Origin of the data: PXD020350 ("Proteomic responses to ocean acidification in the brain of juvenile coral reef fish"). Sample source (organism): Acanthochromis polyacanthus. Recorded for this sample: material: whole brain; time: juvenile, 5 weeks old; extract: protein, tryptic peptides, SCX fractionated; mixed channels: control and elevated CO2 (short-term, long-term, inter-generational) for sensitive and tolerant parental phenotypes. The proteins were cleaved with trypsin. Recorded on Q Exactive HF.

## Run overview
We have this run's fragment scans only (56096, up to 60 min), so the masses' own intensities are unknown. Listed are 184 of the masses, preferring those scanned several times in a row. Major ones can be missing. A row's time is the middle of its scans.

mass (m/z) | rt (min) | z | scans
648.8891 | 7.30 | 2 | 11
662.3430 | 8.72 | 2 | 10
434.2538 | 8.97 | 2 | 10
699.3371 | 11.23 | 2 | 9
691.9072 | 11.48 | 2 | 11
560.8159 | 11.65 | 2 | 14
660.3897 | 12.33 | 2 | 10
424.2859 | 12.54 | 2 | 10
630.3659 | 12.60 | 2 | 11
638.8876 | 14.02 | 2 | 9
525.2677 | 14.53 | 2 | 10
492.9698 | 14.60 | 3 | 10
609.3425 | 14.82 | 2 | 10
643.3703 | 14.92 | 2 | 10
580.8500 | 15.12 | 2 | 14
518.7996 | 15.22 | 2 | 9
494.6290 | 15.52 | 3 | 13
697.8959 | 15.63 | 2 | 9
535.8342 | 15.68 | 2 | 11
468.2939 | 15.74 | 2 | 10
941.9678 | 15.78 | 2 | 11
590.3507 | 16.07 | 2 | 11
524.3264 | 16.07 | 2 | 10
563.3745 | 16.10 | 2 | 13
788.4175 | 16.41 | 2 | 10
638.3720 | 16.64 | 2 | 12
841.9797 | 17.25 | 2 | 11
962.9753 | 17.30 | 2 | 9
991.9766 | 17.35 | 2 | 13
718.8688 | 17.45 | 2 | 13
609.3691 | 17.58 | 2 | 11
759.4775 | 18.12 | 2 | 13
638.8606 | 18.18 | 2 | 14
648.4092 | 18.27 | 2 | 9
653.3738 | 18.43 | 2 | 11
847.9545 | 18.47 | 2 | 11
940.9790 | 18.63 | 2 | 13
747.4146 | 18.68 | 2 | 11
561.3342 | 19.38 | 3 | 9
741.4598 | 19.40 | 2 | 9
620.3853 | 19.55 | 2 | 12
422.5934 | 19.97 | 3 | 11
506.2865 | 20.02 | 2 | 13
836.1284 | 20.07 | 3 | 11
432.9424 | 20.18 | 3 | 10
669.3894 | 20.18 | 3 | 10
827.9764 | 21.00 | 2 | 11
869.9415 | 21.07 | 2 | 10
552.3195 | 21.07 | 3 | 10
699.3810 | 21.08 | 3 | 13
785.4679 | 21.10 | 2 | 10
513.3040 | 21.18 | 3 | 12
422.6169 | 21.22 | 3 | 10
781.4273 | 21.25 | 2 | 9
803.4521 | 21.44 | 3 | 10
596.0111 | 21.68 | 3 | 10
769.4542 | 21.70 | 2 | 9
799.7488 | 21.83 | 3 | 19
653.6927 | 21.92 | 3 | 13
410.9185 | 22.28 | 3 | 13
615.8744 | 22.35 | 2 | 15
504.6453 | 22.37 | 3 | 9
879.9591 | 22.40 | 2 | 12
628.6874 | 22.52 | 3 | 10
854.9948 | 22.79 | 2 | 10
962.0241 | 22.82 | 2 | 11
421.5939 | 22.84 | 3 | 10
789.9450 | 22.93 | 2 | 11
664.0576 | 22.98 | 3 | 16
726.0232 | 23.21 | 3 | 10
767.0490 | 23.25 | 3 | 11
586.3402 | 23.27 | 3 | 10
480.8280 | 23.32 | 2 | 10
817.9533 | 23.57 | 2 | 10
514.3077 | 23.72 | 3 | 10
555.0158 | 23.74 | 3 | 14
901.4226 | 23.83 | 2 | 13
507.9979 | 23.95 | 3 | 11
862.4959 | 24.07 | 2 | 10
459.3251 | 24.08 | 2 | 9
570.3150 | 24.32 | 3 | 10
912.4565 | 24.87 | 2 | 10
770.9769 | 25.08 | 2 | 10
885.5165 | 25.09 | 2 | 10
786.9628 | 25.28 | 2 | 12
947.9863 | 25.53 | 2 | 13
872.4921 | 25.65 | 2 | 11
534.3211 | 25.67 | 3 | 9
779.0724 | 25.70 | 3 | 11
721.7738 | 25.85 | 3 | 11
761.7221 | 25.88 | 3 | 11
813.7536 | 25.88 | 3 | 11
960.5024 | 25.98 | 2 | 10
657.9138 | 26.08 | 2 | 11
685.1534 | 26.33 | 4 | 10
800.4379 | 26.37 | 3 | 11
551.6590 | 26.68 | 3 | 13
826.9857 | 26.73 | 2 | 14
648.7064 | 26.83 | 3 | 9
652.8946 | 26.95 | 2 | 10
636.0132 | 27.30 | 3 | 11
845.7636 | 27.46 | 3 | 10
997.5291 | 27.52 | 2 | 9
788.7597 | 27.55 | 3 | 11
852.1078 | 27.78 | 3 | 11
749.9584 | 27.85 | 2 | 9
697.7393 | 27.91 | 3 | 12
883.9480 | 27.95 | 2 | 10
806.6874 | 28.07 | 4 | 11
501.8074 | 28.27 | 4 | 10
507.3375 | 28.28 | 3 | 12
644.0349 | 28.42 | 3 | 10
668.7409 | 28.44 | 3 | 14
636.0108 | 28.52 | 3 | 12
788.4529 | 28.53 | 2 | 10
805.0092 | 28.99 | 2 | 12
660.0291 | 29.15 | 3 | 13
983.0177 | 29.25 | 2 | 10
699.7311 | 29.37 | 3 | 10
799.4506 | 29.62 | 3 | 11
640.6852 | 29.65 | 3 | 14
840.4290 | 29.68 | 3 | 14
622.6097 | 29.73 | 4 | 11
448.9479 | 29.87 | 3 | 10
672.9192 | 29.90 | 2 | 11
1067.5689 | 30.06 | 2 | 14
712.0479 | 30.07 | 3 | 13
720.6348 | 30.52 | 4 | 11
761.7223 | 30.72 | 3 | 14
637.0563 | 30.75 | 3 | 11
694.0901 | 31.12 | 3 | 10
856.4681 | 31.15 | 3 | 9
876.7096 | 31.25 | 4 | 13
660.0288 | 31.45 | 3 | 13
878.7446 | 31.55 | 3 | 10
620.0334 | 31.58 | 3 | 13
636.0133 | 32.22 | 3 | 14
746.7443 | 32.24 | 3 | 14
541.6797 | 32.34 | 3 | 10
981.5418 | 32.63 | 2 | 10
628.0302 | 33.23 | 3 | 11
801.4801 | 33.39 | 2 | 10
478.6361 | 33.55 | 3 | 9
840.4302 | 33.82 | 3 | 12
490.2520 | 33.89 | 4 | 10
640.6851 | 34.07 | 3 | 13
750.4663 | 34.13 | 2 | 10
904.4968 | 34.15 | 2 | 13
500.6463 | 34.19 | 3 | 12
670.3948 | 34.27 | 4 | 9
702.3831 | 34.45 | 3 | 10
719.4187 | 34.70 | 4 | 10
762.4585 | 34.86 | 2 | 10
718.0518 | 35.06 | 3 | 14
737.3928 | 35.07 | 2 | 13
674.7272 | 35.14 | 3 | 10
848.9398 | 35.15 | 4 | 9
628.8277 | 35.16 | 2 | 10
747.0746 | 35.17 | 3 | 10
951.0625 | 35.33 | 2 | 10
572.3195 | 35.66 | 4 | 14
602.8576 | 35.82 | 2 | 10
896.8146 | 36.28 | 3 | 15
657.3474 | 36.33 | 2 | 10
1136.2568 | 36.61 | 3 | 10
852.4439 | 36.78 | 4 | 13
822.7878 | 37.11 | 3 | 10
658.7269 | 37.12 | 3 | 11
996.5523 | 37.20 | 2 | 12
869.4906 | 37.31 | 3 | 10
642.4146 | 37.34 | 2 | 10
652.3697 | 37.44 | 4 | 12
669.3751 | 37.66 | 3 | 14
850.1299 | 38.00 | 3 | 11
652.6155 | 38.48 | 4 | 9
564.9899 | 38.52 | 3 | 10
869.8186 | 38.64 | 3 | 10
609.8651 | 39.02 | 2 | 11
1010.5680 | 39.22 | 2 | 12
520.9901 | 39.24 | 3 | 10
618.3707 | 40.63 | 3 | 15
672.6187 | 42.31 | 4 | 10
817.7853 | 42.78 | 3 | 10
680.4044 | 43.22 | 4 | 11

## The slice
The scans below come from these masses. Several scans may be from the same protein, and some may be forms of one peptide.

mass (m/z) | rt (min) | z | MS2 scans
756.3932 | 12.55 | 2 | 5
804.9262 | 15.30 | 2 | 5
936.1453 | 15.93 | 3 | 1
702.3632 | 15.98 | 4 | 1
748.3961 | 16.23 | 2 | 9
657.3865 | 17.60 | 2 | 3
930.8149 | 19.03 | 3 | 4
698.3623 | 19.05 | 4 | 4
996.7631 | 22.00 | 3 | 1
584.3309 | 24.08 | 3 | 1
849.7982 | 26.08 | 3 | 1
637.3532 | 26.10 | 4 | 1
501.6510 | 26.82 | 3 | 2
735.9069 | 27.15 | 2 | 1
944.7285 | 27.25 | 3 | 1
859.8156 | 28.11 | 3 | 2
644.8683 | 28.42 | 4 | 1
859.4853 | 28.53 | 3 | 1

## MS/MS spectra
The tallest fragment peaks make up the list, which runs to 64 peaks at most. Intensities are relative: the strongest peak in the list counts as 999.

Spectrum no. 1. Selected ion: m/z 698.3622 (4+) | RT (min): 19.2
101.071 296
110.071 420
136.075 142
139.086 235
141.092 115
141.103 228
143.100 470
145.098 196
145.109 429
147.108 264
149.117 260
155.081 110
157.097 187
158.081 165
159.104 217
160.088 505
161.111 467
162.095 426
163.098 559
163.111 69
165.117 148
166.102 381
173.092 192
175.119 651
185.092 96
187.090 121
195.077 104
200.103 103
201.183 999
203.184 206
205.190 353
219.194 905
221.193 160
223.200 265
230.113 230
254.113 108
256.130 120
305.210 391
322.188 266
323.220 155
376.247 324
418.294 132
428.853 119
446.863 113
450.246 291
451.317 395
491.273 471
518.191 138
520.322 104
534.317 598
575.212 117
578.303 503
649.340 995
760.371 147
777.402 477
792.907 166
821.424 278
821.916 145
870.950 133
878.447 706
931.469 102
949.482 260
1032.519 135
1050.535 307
Labelled peaks: y1 +R 175.12, y2 +F 322.19, y3 +Q 450.25, y5 +AQ 649.34, y6 +Q 777.40, y7 +T 878.45, y8 +A 949.48, y9 +T 1050.54, b1 +[+304.2054]-A 376.25, b2 +D 491.27, b3 +S 578.30, b5(2+) +GK[+304.2054] 534.32, b10(2+) 792.91, b11(2+) +G 821.42, b12(2+) +V 870.95, y6-NH3 760.37, y8-H2O 931.47, y9-H2O 1032.52, PSSMD internal 518.19, PSSMDG internal 575.21, Imm-Q 101.07, intact tag 305.21
Assignment: [+304.2054]-ADSGK[+304.2054]PSSMDGVTATQAQQFR, probability 0.99
From: Synaptic vesicle glycoprotein 2A (A0A3Q1ETM2)

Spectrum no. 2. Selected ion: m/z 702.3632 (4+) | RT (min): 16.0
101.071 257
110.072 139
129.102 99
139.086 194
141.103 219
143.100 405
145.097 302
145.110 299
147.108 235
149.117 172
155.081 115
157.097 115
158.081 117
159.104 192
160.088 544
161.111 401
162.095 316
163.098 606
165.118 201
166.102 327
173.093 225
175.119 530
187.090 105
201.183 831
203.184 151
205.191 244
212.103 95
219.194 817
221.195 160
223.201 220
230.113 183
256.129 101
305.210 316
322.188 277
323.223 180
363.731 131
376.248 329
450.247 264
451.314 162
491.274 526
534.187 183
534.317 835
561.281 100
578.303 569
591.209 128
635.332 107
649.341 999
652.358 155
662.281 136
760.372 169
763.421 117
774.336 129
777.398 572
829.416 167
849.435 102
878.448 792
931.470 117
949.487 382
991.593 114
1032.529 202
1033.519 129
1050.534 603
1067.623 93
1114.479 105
Against scan 1, the neutral mass is about 16.00 Da heavier. Recurring here: that scan's y1, y2, y3, y5, y6, y7, y8 and y9. Moved by the same mass, divided by the ion's charge: that scan's b11(2+) to 829.42.
Labelled peaks: y1 +R 175.12, y2 +F 322.19, y3 +Q 450.25, y5 +AQ 649.34, y6 +Q 777.40, y7 +T 878.45, y8 +A 949.49, y9 +T 1050.53, b1 +[+304.2054]-A 376.25, b2 +D 491.27, b3 +S 578.30, b4 +G 635.33, b5 +K[+304.2054] 1067.62, b5(2+) 534.32, b11(2+) 829.42, y4-NH3 561.28, y6-NH3 760.37, y8-H2O 931.47, y9-H2O 1032.53, y9-NH3 1033.52, GV-CO internal 129.10, TA-CO internal 145.10, TA-H2O internal 155.08, GV internal 157.10, TA internal 173.09, TQ-H2O internal 212.10, TQ internal 230.11, PSSM[+15.9949]D internal 534.19, PSSM[+15.9949]DG internal 591.21, Imm-Q 101.07, intact tag 305.21
Assignment: [+304.2054]-ADSGK[+304.2054]PSSM[+15.9949]DGVTATQAQQFR, probability 0.99
From: Synaptic vesicle glycoprotein 2A (A0A3Q1ETM2)

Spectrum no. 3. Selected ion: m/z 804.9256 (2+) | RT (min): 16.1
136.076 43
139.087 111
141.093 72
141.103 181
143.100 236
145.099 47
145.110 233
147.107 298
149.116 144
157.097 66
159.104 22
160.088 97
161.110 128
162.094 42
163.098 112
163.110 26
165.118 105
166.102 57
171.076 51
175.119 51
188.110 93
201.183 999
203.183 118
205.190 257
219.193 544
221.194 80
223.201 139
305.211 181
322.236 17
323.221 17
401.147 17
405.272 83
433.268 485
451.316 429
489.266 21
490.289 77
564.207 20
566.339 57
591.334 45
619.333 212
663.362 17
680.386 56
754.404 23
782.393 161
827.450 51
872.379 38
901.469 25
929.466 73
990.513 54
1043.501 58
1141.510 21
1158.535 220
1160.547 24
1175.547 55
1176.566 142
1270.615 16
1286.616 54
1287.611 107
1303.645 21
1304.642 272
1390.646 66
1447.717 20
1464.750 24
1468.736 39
Labelled peaks: y1 +K[+304.2054] 451.32, y2 +D 566.34, y3 +N 680.39, y4 +F 827.45, y5 +Y 990.51, y7 +GE 1176.57, b1 +[+304.2054]-Q 433.27, b2 +G 490.29, b3 +E 619.33, b4 +Y 782.39, b5 +F 929.47, b6 +N 1043.50, b7 +D 1158.54, y3-NH3 663.36, b7-NH3 1141.51, a1 405.27, a3 591.33, a4 754.40, a5 901.47, Imm-Y 136.08, intact tag 305.21
Assignment: [+304.2054]-QGEYFNDK[+304.2054], probability 0.99
From: Synaptic vesicle glycoprotein 2A (A0A3Q1ETM2)

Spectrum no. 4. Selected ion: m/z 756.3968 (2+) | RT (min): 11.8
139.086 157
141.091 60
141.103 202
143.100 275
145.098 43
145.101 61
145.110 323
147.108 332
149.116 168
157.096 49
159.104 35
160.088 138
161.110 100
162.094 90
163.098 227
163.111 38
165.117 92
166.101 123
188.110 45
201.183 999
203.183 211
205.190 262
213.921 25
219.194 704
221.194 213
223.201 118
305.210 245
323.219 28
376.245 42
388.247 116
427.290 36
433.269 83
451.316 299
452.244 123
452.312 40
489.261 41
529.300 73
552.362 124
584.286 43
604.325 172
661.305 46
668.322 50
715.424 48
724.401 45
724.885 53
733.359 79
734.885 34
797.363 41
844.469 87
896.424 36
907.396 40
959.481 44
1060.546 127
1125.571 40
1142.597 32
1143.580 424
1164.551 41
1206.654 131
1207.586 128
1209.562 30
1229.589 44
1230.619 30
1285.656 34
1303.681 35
Labelled peaks: y1 +K[+304.2054] 451.32, y2 +T 552.36, y3 +Y 715.42, y4 +E 844.47, y5 +D 959.48, y6 +T 1060.55, b1 +[+304.2054]-M[+15.9949] 452.24, b3 +TD 668.32, b4 +E 797.36, b3-CH4SO 604.33, b4-CH4SO 733.36, b5-CH4SO 896.42, intact tag 305.21
Assignment: [+304.2054]-M[+15.9949]TDEYTK[+304.2054], probability 0.90
From: Synaptic vesicle glycoprotein 2A (A0A3Q1ETM2)

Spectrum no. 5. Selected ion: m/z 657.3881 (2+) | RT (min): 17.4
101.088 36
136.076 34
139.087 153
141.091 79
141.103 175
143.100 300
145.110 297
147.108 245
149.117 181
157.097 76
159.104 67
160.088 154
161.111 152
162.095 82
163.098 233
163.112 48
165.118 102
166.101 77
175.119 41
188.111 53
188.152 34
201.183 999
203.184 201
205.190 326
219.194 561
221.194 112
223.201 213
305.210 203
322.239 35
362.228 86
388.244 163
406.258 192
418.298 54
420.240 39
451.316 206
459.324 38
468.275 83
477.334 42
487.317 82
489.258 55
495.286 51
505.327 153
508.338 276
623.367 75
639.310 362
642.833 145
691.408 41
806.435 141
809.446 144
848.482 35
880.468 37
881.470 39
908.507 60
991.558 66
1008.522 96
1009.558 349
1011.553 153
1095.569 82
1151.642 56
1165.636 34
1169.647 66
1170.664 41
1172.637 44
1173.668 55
Labelled peaks: no ion series assigned
Assignment: unidentified

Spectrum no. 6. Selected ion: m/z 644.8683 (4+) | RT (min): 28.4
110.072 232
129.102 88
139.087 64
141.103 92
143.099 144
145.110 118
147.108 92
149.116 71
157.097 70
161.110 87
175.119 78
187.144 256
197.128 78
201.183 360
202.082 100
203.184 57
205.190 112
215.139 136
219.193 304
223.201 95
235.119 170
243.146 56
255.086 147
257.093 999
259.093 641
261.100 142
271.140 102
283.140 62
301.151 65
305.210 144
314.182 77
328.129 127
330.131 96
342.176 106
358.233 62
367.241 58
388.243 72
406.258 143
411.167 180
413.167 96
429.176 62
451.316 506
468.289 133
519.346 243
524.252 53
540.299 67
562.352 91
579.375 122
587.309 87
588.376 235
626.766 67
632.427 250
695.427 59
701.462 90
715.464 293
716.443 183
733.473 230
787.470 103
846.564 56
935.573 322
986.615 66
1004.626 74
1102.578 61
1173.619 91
Labelled peaks: y1 +K[+304.2054] 451.32, y2 +Q 579.38, y3 +H 716.44, y4 +A 787.47, y7 +DAE 1102.58, y8 +A 1173.62, y8(2+) 587.31, b1 +[+304.2054]-T 406.26, b2 +L 519.35, b3 +L 632.43, b4 +T 733.47, b5 +L 846.56, b7 +TG 1004.63, y2-NH3 562.35, b4-H2O 715.46, b7-H2O 986.62, GVN internal 271.14, VNS-H2O internal 283.14, VNS internal 301.15, Imm-H 110.07, intact tag 305.21
Assignment: [+304.2054]-TLLTLTGVNSVADAEAHQK[+304.2054], probability 0.99
From: Glycerol-3-phosphate phosphatase (A0A3Q1FK47)

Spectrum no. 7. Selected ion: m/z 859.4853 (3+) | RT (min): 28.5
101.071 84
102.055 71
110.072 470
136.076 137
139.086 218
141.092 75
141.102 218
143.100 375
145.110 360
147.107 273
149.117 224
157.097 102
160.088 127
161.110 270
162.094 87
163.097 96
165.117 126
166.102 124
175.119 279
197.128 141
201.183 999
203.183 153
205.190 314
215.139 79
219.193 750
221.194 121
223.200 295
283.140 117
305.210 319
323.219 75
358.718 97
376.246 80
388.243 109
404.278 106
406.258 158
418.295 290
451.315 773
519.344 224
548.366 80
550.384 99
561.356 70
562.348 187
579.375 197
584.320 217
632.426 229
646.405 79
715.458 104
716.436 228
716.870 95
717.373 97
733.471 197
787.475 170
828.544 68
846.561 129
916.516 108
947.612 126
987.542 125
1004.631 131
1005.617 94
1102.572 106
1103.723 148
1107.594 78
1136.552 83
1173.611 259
The same neutral mass as scan 6, at another charge and at about the same time. Shared peaks include scan 6's b5, b7, y1, y2, y3, y4, y7 and y8.
Labelled peaks: y1 +K[+304.2054] 451.32, y2 +Q 579.38, y3 +H 716.44, y3(2+) 358.72, y4 +A 787.48, y5 +E 916.52, y6 +A 987.54, y7 +D 1102.57, y8 +A 1173.61, b1 +[+304.2054]-T 406.26, b2 +L 519.34, b3 +L 632.43, b4 +T 733.47, b5 +L 846.56, b6 +T 947.61, b7 +G 1004.63, y2-NH3 562.35, b4-H2O 715.46, b5-H2O 828.54, Imm-Q 101.07, Imm-E 102.06, Imm-H 110.07, intact tag 305.21
Assignment: [+304.2054]-TLLTLTGVNSVADAEAHQK[+304.2054], probability 0.99
From: Glycerol-3-phosphate phosphatase (A0A3Q1FK47)

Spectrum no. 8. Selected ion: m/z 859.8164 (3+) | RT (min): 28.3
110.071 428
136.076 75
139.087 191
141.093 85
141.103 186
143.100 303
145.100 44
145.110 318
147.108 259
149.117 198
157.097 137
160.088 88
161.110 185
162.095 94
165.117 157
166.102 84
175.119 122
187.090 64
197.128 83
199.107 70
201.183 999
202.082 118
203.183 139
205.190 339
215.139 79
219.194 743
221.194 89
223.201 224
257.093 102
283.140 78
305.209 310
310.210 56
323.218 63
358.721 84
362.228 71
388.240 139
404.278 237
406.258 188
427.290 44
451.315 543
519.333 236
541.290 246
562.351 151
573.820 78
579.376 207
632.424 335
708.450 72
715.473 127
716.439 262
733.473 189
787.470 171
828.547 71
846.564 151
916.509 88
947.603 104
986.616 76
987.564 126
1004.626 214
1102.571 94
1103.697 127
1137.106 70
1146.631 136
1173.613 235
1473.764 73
Labelled peaks: y1 +K[+304.2054] 451.32, y2 +Q 579.38, y3 +H 716.44, y3(2+) 358.72, y4 +A 787.47, y5 +E 916.51, y6 +A 987.56, y7 +D 1102.57, y8 +A 1173.61, y11 +NSV 1473.76, b1 +[+304.2054]-T 406.26, b3 +LL 632.42, b4 +T 733.47, b5 +L 846.56, b6 +T 947.60, b7 +G 1004.63, b8 +V 1103.70, y2-NH3 562.35, b4-H2O 715.47, b5-H2O 828.55, b7-H2O 986.62, Imm-H 110.07, intact tag 305.21
Assignment: [+304.2054]-TLLTLTGVNSVADAEAHQK[+304.2054] with an M+1 precursor, probability 0.65; alternatively [+304.2054]-TLLTLTGVN[+0.9840]SVADAEAHQK[+304.2054], probability 0.35
From: Glycerol-3-phosphate phosphatase (A0A3Q1FK47)

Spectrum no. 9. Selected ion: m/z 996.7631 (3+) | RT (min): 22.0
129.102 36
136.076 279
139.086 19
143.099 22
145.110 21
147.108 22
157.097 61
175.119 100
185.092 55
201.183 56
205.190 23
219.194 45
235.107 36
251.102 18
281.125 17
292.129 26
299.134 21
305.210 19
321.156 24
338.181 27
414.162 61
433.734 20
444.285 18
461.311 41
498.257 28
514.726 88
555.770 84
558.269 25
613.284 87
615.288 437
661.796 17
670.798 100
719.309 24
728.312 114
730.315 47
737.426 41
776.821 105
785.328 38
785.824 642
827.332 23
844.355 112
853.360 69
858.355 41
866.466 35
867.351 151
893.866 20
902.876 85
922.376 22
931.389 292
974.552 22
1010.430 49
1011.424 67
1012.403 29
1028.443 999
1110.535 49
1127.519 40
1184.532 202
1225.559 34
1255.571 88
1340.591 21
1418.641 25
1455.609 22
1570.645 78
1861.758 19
Labelled peaks: y1 +R 175.12, y2 +Y 338.18, y4 +GY 558.27, y5 +G 615.29, y6 +D 730.32, y7 +N 844.36, y8 +S 931.39, y9 +P 1028.44, y9(2+) 514.73, y10 +V 1127.52, y11 +G 1184.53, y12 +A 1255.57, y13 +Y 1418.64, b1 +[+304.2054]-R 461.31, b3 +FE 737.43, b4 +E 866.47, b4(2+) 433.73, b5(2+) +E 498.26, b6 +D 1110.54, b6(2+) 555.77, b7 +D 1225.56, b7(2+) 613.28, b8 +D 1340.59, b8(2+) 670.80, b9 +D 1455.61, b9(2+) 728.31, b10 +D 1570.65, b10(2+) 785.82, b11(2+) +Y 867.35, b12(2+) +A 902.88, b13 +G 1861.76, y2-NH3 321.16, y7-NH3 827.33, y9-H2O 1010.43, y9-NH3 1011.42, b8-H2O(2+) 661.80, b9-H2O(2+) 719.31, b10-H2O(2+) 776.82, b11-H2O(2+) 858.36, b12-H2O(2+) 893.87, b13-H2O(2+) 922.38, GV-CO internal 129.10, GV internal 157.10, PS internal 185.09, YA internal 235.11, PSN-H2O internal 281.13, YAG internal 292.13, PSN internal 299.13, PSND internal 414.16, Imm-Y 136.08, intact tag 305.21
Assignment: [+304.2054]-RFEEEDDDDDYAGVPSNDGGYYR, probability 0.99
From: Synaptic vesicle glycoprotein 2A (A0A3Q1ETM2)

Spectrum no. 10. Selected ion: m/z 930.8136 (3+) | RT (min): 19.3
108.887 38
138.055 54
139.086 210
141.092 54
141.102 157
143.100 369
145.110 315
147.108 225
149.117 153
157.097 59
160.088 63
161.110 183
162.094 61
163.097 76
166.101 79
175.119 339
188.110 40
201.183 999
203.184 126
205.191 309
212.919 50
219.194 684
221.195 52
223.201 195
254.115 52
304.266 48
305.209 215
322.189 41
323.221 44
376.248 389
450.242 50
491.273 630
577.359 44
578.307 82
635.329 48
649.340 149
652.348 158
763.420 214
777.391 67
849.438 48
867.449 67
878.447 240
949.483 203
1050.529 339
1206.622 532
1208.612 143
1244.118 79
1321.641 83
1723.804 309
Same neutral mass as scan 1, in a different charge state and at about the same time. Recurring here: scan 1's y1, y2, y3, y5, y6, y7, y8 and y9.
Labelled peaks: y1 +R 175.12, y2 +F 322.19, y3 +Q 450.24, y5 +AQ 649.34, y6 +Q 777.39, y7 +T 878.45, y8 +A 949.48, y9 +T 1050.53, y11 +GV 1206.62, y12 +D 1321.64, y16 1723.80, b1 +[+304.2054]-A 376.25, b2 +D 491.27, b3 +S 578.31, b4 +G 635.33, SGK[+304.2054] internal 577.36, intact tag 305.21
Assignment: [+304.2054]-ADSGK[+304.2054]PSSMDGVTATQAQQFR, probability 0.99
From: Synaptic vesicle glycoprotein 2A (A0A3Q1ETM2)

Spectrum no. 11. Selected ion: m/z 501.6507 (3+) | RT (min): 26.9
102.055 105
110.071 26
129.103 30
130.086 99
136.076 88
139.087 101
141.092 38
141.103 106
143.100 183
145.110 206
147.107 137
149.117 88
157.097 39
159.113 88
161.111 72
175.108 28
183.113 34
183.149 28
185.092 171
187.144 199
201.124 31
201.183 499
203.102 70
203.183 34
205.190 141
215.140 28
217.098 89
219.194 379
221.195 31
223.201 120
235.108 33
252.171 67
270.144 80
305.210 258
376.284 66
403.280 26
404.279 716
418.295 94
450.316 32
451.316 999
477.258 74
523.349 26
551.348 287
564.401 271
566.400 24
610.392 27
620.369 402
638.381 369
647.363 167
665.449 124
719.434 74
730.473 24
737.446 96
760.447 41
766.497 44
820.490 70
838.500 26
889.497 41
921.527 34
Labelled peaks: y1 +K[+304.2054] 451.32, y2 +I 564.40, y3 +T 665.45, y4 +T 766.50, b1 +[+304.2054]-V 404.28, b2 +F 551.35, b3 +S 638.38, b4 +V 737.45, b5 +T 838.50, b3-H2O 620.37, b4-H2O 719.43, b5-H2O 820.49, b6-H2O 921.53, a1 376.28, a2 523.35, a3 610.39, TT-CO internal 175.11, VT-H2O internal 183.11, TT-H2O internal 185.09, TI-CO internal 187.14, VT internal 201.12, TT internal 203.10, TI internal 215.14, FS-H2O internal 217.10, FS internal 235.11, intact tag 305.21
Assignment: [+304.2054]-VFSVTTIK[+304.2054], probability 0.99
From: Synaptic vesicle glycoprotein 2A (A0A3Q1ETM2)

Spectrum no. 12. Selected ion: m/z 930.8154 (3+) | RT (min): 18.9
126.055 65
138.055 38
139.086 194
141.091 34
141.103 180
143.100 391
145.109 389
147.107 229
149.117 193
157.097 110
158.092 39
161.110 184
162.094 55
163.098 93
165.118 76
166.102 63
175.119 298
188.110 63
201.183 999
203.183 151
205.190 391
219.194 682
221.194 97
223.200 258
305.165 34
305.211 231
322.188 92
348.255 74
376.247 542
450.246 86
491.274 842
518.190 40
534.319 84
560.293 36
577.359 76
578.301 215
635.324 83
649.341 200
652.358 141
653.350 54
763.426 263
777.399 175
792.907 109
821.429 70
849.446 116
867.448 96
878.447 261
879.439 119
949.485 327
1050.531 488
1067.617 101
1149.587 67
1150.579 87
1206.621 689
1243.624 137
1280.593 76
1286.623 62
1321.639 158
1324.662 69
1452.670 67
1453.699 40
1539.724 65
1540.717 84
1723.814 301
The same neutral mass as scan 1, at another charge and at about the same time. The peaks in common include scan 1's y1, y2, y3, y5, y6, y7, y8 and y9.
Labelled peaks: y1 +R 175.12, y2 +F 322.19, y3 +Q 450.25, y5 +AQ 649.34, y6 +Q 777.40, y7 +T 878.45, y8 +A 949.49, y9 +T 1050.53, y10 +V 1149.59, y11 +G 1206.62, y12 +D 1321.64, y13 +M 1452.67, y14 +S 1539.72, y16 +PS 1723.81, y19(2+) +SGK[+304.2054] 1150.58, b1 +[+304.2054]-A 376.25, b2 +D 491.27, b3 +S 578.30, b4 +G 635.32, b5 +K[+304.2054] 1067.62, b5(2+) 534.32, b10(2+) 792.91, b11(2+) +G 821.43, y1-NH3 158.09, y2-NH3 305.17, b3-H2O 560.29, a1 348.26, GV internal 157.10, PSSMD internal 518.19, SGK[+304.2054] internal 577.36, intact tag 305.21, y14 iso1 1540.72
Assignment: [+304.2054]-ADSGK[+304.2054]PSSMDGVTATQAQQFR, probability 0.99
From: Synaptic vesicle glycoprotein 2A (A0A3Q1ETM2)

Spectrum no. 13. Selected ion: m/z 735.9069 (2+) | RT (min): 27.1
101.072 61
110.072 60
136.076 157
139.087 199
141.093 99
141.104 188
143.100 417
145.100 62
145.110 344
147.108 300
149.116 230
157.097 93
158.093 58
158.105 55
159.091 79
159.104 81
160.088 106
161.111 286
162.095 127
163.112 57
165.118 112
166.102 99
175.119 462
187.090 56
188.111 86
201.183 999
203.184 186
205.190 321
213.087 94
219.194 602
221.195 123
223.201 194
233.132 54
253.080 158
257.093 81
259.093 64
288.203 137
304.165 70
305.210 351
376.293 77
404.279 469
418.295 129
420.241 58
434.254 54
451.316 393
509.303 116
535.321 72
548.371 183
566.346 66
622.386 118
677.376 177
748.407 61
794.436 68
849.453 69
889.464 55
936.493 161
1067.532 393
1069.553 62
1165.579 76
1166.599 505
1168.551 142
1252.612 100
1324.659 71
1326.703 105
Labelled peaks: y1 +R 175.12, y2 +L 288.20, y5 +FQN 677.38, y6 +A 748.41, y7 +T 849.45, y8 +S 936.49, y9 +M 1067.53, b1 +[+304.2054]-V 404.28, b2 +M 535.32, b5 +STA 794.44, b7 +FQ 1069.55, y1-NH3 158.09, b8-H2O 1165.58, b8-NH3 1166.60, a1 376.29, Imm-Q 101.07, intact tag 305.21
Assignment: [+304.2054]-VMSTAFQNLR, probability 0.99
From: Glutamate receptor, ionotropic, AMPA 1a (A0A3Q1GTL5)

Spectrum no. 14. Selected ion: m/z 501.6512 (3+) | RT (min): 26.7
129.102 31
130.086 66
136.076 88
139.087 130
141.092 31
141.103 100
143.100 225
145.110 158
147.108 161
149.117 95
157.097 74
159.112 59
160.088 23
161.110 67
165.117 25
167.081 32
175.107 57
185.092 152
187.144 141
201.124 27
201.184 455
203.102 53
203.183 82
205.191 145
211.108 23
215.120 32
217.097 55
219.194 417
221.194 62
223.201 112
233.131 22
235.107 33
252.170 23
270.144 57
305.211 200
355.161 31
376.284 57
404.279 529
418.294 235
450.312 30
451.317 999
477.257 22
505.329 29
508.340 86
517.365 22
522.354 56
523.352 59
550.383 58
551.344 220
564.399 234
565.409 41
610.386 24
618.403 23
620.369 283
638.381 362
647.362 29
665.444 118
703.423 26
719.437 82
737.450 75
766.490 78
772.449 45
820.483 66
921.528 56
Same precursor as scan 11 and at about the same time. Recurring here: that scan's b1, b2, b3, b4, y1, y2, y3 and y4.
Labelled peaks: y1 +K[+304.2054] 451.32, y2 +I 564.40, y3 +T 665.44, y4 +T 766.49, b1 +[+304.2054]-V 404.28, b2 +F 551.34, b3 +S 638.38, b4 +V 737.45, b3-H2O 620.37, b4-H2O 719.44, b5-H2O 820.48, b6-H2O 921.53, a1 376.28, a2 523.35, a3 610.39, TT-CO internal 175.11, TT-H2O internal 185.09, VT internal 201.12, TT internal 203.10, FS-H2O internal 217.10, FS internal 235.11, intact tag 305.21
Assignment: [+304.2054]-VFSVTTIK[+304.2054], probability 0.99
From: Synaptic vesicle glycoprotein 2A (A0A3Q1ETM2)

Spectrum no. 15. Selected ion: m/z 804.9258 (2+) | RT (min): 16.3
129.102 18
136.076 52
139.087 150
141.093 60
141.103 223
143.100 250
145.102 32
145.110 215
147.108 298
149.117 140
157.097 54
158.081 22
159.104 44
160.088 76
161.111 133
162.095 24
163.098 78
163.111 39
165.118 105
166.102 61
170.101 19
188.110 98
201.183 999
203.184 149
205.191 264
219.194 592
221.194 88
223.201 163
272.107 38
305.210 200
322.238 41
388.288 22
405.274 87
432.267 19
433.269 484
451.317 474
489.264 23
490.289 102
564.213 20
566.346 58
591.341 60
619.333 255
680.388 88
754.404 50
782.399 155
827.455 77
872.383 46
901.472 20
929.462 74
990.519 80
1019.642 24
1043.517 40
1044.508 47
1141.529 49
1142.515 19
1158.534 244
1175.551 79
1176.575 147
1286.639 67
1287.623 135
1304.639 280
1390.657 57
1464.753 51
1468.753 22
Same precursor as scan 3 and at about the same time. The peaks in common include that scan's b6, b7, y1, y2, y3, y4, y5 and y7.
Labelled peaks: y1 +K[+304.2054] 451.32, y2 +D 566.35, y3 +N 680.39, y4 +F 827.46, y5 +Y 990.52, y7 +GE 1176.58, b1 +[+304.2054]-Q 433.27, b2 +G 490.29, b3 +E 619.33, b4 +Y 782.40, b5 +F 929.46, b6 +N 1043.52, b7 +D 1158.53, a1 405.27, a3 591.34, a4 754.40, a5 901.47, Imm-Y 136.08, intact tag 305.21
Assignment: [+304.2054]-QGEYFNDK[+304.2054], probability 0.99
From: Synaptic vesicle glycoprotein 2A (A0A3Q1ETM2)

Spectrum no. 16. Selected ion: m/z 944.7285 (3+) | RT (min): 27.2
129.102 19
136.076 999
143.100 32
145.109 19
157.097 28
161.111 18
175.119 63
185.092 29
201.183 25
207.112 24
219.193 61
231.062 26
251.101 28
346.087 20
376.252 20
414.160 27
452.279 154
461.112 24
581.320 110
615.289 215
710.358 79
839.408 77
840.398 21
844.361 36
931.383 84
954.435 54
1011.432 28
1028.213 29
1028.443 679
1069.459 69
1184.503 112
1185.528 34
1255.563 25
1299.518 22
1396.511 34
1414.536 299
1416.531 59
Compared with scan 9, the neutral mass is about 156.10 Da lighter. Recurring here: scan 9's y1, y5, y7, y8, y9 and y12. Shifted by that mass: scan 9's b3 to 581.32 (b2 here), b4 to 710.36 (b3 here), b6 to 954.44 (b5 here), b7 to 1069.46 (b6 here), b8 to 1184.50 (b7 here).
Labelled peaks: y1 +R 175.12, y5 615.29, y7 +ND 844.36, y8 +S 931.38, y9 +P 1028.44, y12 +AGV 1255.56, b1 +[+304.2054]-F 452.28, b2 +E 581.32, b3 +E 710.36, b4 +E 839.41, b5 +D 954.44, b6 +D 1069.46, b7 +D 1184.50, b8 +D 1299.52, b9 +D 1414.54, y9-NH3 1011.43, b9-H2O 1396.51, GV-CO internal 129.10, GV internal 157.10, PS internal 185.09, DD internal 231.06, DDD internal 346.09, PSND internal 414.16, DDDD internal 461.11, Imm-Y 136.08
Assignment: [+304.2054]-FEEEDDDDDYAGVPSNDGGYYR, probability 0.99
From: Synaptic vesicle glycoprotein 2A (A0A3Q1ETM2)

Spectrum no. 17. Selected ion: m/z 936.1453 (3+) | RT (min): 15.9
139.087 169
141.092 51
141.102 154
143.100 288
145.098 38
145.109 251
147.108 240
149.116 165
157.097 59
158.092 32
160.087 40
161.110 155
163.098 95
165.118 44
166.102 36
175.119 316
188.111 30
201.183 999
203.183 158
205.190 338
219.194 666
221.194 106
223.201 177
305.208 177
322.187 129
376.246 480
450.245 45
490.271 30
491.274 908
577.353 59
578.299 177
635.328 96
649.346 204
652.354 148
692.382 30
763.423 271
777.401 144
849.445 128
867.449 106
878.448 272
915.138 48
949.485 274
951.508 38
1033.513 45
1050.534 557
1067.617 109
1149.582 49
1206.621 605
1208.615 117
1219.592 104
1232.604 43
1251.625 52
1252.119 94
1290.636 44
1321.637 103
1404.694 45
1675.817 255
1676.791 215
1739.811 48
The same neutral mass as scan 2, in a different charge state and at about the same time. Recurring here: scan 2's y1, y2, y3, y5, y6, y7, y8 and y9.
Labelled peaks: y1 +R 175.12, y2 +F 322.19, y3 +Q 450.25, y5 +AQ 649.35, y6 +Q 777.40, y7 +T 878.45, y8 +A 949.49, y9 +T 1050.53, y10 +V 1149.58, y11 +G 1206.62, y12 +D 1321.64, y16 1739.81, b1 +[+304.2054]-A 376.25, b2 +D 491.27, b3 +S 578.30, b4 +G 635.33, b5 +K[+304.2054] 1067.62, y1-NH3 158.09, y9-NH3 1033.51, y13-CH4SO 1404.69, GV internal 157.10
Assignment: [+304.2054]-ADSGK[+304.2054]PSSM[+15.9949]DGVTATQAQQFR, probability 0.99
From: Synaptic vesicle glycoprotein 2A (A0A3Q1ETM2)

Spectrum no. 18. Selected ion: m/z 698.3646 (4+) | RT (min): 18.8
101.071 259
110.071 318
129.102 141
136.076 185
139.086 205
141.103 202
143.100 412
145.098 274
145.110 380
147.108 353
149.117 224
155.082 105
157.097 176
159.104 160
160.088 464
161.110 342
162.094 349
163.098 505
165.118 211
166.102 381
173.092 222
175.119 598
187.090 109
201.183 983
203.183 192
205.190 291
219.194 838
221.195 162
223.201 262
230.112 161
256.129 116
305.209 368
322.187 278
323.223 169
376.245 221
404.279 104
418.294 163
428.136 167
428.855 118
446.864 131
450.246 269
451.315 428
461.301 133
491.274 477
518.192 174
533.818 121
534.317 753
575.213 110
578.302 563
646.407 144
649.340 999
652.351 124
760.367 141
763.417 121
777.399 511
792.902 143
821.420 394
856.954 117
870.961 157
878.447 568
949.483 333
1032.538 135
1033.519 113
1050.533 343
Same neutral mass as scan 12, in a different charge state and at about the same time. The peaks in common include scan 12's y1, y2, y3, y5, y6, y7, y8 and y9.
Labelled peaks: y1 +R 175.12, y2 +F 322.19, y3 +Q 450.25, y5 +AQ 649.34, y6 +Q 777.40, y7 +T 878.45, y8 +A 949.48, y9 +T 1050.53, b1 +[+304.2054]-A 376.25, b2 +D 491.27, b3 +S 578.30, b5(2+) +GK[+304.2054] 534.32, b11(2+) 821.42, b12(2+) +V 870.96, y6-NH3 760.37, PSSMD internal 518.19, PSSMDG internal 575.21, Imm-Q 101.07
Assignment: [+304.2054]-ADSGK[+304.2054]PSSMDGVTATQAQQFR, probability 0.99
From: Synaptic vesicle glycoprotein 2A (A0A3Q1ETM2)

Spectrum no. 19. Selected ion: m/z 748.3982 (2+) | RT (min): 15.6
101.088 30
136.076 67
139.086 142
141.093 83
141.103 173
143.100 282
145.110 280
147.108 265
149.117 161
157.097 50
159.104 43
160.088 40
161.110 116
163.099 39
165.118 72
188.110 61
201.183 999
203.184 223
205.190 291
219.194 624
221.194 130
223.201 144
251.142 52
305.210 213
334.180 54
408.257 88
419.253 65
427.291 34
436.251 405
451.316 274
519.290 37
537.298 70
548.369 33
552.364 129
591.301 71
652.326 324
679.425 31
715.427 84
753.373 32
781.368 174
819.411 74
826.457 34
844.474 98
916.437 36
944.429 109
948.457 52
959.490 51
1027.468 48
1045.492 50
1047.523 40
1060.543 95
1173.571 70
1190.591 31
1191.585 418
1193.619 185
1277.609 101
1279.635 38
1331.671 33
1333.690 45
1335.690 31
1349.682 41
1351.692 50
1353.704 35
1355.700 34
Relative to scan 4, the neutral mass is about 16.00 Da lighter. Recurring here: scan 4's y1, y2, y3, y4, y5 and y6. Shifted by that mass: that scan's b1 to 436.25, b3 to 652.33, b4 to 781.37.
Labelled peaks: y1 +K[+304.2054] 451.32, y2 +T 552.36, y3 +Y 715.43, y4 +E 844.47, y5 +D 959.49, y6 +T 1060.54, b1 +[+304.2054]-M 436.25, b2 +T 537.30, b3 +D 652.33, b4 +E 781.37, b5 +Y 944.43, y4-H2O 826.46, b2-H2O 519.29, b6-H2O 1027.47, a1 408.26, a4 753.37, a5 916.44, Imm-Y 136.08, intact tag 305.21
Assignment: [+304.2054]-MTDEYTK[+304.2054], probability 0.99
From: Synaptic vesicle glycoprotein 2A (A0A3Q1ETM2)

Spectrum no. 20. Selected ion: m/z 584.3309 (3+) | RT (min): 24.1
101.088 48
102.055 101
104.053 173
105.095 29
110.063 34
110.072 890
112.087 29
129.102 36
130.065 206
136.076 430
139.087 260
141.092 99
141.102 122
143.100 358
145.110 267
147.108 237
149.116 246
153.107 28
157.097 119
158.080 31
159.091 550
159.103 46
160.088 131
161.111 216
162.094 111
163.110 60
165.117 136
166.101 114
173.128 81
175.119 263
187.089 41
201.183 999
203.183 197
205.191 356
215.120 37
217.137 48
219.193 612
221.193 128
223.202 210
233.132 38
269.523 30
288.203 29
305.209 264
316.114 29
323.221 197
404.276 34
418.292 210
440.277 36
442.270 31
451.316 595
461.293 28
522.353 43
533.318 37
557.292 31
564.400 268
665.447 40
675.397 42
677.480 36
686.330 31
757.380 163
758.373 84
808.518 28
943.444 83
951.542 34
Labelled peaks: y1 +K[+304.2054] 451.32, y2 +L 564.40, y3 +I 677.48, y4 +M 808.52, y6(2+) +AW 533.32, b1 +[+304.2054]-H 442.27, b2 +D 557.29, b3 +E 686.33, b4 +A 757.38, b5 +W 943.44, Imm-E 102.06, Imm-M 104.05, Imm-H 110.07, Imm-W 159.09, intact tag 305.21
Assignment: [+304.2054]-HDEAWMILK[+304.2054], probability 0.99
From: Synaptic vesicle glycoprotein 2A (A0A3Q1ETM2)

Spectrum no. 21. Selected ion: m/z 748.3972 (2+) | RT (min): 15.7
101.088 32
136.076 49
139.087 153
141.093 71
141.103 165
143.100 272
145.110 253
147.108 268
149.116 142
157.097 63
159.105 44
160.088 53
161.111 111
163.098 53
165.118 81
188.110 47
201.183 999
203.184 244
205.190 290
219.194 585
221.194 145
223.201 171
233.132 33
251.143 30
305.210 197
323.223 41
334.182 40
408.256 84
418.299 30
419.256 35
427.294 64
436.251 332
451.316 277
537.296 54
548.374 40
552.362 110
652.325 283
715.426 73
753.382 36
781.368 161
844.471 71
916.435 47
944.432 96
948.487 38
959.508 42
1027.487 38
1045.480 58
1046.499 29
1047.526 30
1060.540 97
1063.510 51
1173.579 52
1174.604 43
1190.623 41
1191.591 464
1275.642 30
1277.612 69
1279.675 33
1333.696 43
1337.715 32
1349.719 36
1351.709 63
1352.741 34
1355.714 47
The same precursor as scan 19 and at about the same time. Shared peaks include that scan's b4, b5, y1, y2, y3, y4, y5 and y6.
Labelled peaks: y1 +K[+304.2054] 451.32, y2 +T 552.36, y3 +Y 715.43, y4 +E 844.47, y5 +D 959.51, y6 +T 1060.54, b1 +[+304.2054]-M 436.25, b2 +T 537.30, b3 +D 652.33, b4 +E 781.37, b5 +Y 944.43, b6 +T 1045.48, a1 408.26, a5 916.44, Imm-Y 136.08, intact tag 305.21
Assignment: [+304.2054]-MTDEYTK[+304.2054], probability 0.99
From: Synaptic vesicle glycoprotein 2A (A0A3Q1ETM2)

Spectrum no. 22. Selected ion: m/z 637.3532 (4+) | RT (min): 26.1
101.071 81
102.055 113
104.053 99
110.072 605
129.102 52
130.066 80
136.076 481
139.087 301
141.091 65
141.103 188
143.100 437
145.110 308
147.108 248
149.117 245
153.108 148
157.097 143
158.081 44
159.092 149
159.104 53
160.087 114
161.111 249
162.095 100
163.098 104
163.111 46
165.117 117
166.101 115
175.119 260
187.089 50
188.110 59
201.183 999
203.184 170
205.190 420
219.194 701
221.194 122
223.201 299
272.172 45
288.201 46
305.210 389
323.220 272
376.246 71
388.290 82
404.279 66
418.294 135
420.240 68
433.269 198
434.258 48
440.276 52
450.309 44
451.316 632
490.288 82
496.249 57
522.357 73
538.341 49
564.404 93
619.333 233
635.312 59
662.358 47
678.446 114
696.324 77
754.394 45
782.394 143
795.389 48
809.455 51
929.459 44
Compared with scan 15, the neutral mass is about 937.55 Da heavier. The peaks in common include scan 15's b1, b2, b3, b4, b5 and y1.
Labelled peaks: y1 +K[+304.2054] 451.32, y2 +L 564.40, y3 +N 678.45, y8(2+) 809.46, b1 +[+304.2054]-Q 433.27, b2 +G 490.29, b3 +E 619.33, b4 +Y 782.39, b5 +F 929.46, Imm-Q 101.07, Imm-E 102.06, Imm-M 104.05, Imm-Y 136.08, intact tag 305.21
Assignment: [+304.2054]-QGEYFNDK[+304.2054]FMNLK[+304.2054], probability 0.99
From: Synaptic vesicle glycoprotein 2A (A0A3Q1ETM2)

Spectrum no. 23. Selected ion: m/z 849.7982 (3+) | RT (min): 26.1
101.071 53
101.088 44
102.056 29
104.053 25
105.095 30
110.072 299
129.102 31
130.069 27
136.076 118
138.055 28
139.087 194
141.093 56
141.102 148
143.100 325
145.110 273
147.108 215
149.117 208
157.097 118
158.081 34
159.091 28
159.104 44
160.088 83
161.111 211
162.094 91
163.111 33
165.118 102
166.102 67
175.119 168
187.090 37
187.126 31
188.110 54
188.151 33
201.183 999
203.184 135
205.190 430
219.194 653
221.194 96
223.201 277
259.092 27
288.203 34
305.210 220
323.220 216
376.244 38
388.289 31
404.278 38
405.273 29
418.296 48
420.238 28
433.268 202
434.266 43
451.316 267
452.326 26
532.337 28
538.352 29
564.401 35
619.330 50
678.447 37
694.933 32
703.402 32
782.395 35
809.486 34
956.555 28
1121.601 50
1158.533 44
Labelled peaks: y1 +K[+304.2054] 451.32, y2 +L 564.40, y3 +N 678.45, y4 +M 809.49, y5 +F 956.56, y6(2+) +K[+304.2054] 694.93, b1 +[+304.2054]-Q 433.27, b3 +GE 619.33, b4 +Y 782.40, b7 +FND 1158.53, a1 405.27, Imm-Q 101.07, Imm-E 102.06, Imm-M 104.05, Imm-Y 136.08, intact tag 305.21
Assignment: [+304.2054]-QGEYFNDK[+304.2054]FMNLK[+304.2054] with an M+1 precursor, probability 0.90
From: Synaptic vesicle glycoprotein 2A (A0A3Q1ETM2)

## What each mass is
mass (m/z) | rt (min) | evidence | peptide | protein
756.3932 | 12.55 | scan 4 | [+304.2054]-M[+15.9949]TDEYTK[+304.2054] | Synaptic vesicle glycoprotein 2A (A0A3Q1ETM2)
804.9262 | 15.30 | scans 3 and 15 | [+304.2054]-QGEYFNDK[+304.2054] | Synaptic vesicle glycoprotein 2A (A0A3Q1ETM2)
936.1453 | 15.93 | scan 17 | [+304.2054]-ADSGK[+304.2054]PSSM[+15.9949]DGVTATQAQQFR | Synaptic vesicle glycoprotein 2A (A0A3Q1ETM2)
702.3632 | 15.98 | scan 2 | [+304.2054]-ADSGK[+304.2054]PSSM[+15.9949]DGVTATQAQQFR | Synaptic vesicle glycoprotein 2A (A0A3Q1ETM2)
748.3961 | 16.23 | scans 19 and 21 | [+304.2054]-MTDEYTK[+304.2054] | Synaptic vesicle glycoprotein 2A (A0A3Q1ETM2)
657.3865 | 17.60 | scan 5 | unlabelled | -
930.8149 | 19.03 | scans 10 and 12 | [+304.2054]-ADSGK[+304.2054]PSSMDGVTATQAQQFR | Synaptic vesicle glycoprotein 2A (A0A3Q1ETM2)
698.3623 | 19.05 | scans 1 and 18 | [+304.2054]-ADSGK[+304.2054]PSSMDGVTATQAQQFR | Synaptic vesicle glycoprotein 2A (A0A3Q1ETM2)
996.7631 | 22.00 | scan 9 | [+304.2054]-RFEEEDDDDDYAGVPSNDGGYYR | Synaptic vesicle glycoprotein 2A (A0A3Q1ETM2)
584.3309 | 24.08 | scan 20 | [+304.2054]-HDEAWMILK[+304.2054] | Synaptic vesicle glycoprotein 2A (A0A3Q1ETM2)
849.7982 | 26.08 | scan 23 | [+304.2054]-QGEYFNDK[+304.2054]FMNLK[+304.2054] with an M+1 precursor | Synaptic vesicle glycoprotein 2A (A0A3Q1ETM2)
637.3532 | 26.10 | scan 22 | [+304.2054]-QGEYFNDK[+304.2054]FMNLK[+304.2054] | Synaptic vesicle glycoprotein 2A (A0A3Q1ETM2)
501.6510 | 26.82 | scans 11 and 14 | [+304.2054]-VFSVTTIK[+304.2054] | Synaptic vesicle glycoprotein 2A (A0A3Q1ETM2)
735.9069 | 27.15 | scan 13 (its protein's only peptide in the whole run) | [+304.2054]-VMSTAFQNLR | Glutamate receptor, ionotropic, AMPA 1a (A0A3Q1GTL5) (rests on one peptide)
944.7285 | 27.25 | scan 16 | [+304.2054]-FEEEDDDDDYAGVPSNDGGYYR | Synaptic vesicle glycoprotein 2A (A0A3Q1ETM2)
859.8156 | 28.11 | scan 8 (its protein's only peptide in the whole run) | [+304.2054]-TLLTLTGVNSVADAEAHQK[+304.2054] with an M+1 precursor (uncertain) | Glycerol-3-phosphate phosphatase (A0A3Q1FK47) (rests on one peptide)
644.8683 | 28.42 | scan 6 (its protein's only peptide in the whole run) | [+304.2054]-TLLTLTGVNSVADAEAHQK[+304.2054] | Glycerol-3-phosphate phosphatase (A0A3Q1FK47) (rests on one peptide)
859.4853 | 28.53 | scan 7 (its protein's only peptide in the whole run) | [+304.2054]-TLLTLTGVNSVADAEAHQK[+304.2054] | Glycerol-3-phosphate phosphatase (A0A3Q1FK47) (rests on one peptide)

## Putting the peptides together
- Scans 1, 2, 3, 4, 9, 10, 11, 12, 14, 15, 16, 17, 18, 19, 20, 21, 22 and 23: 8 peptides of Synaptic vesicle glycoprotein 2A (A0A3Q1ETM2). These scans cover residues 40-46, 51-73, 108-128, 363-371, 387-394 and 503-515 of its 737 residues.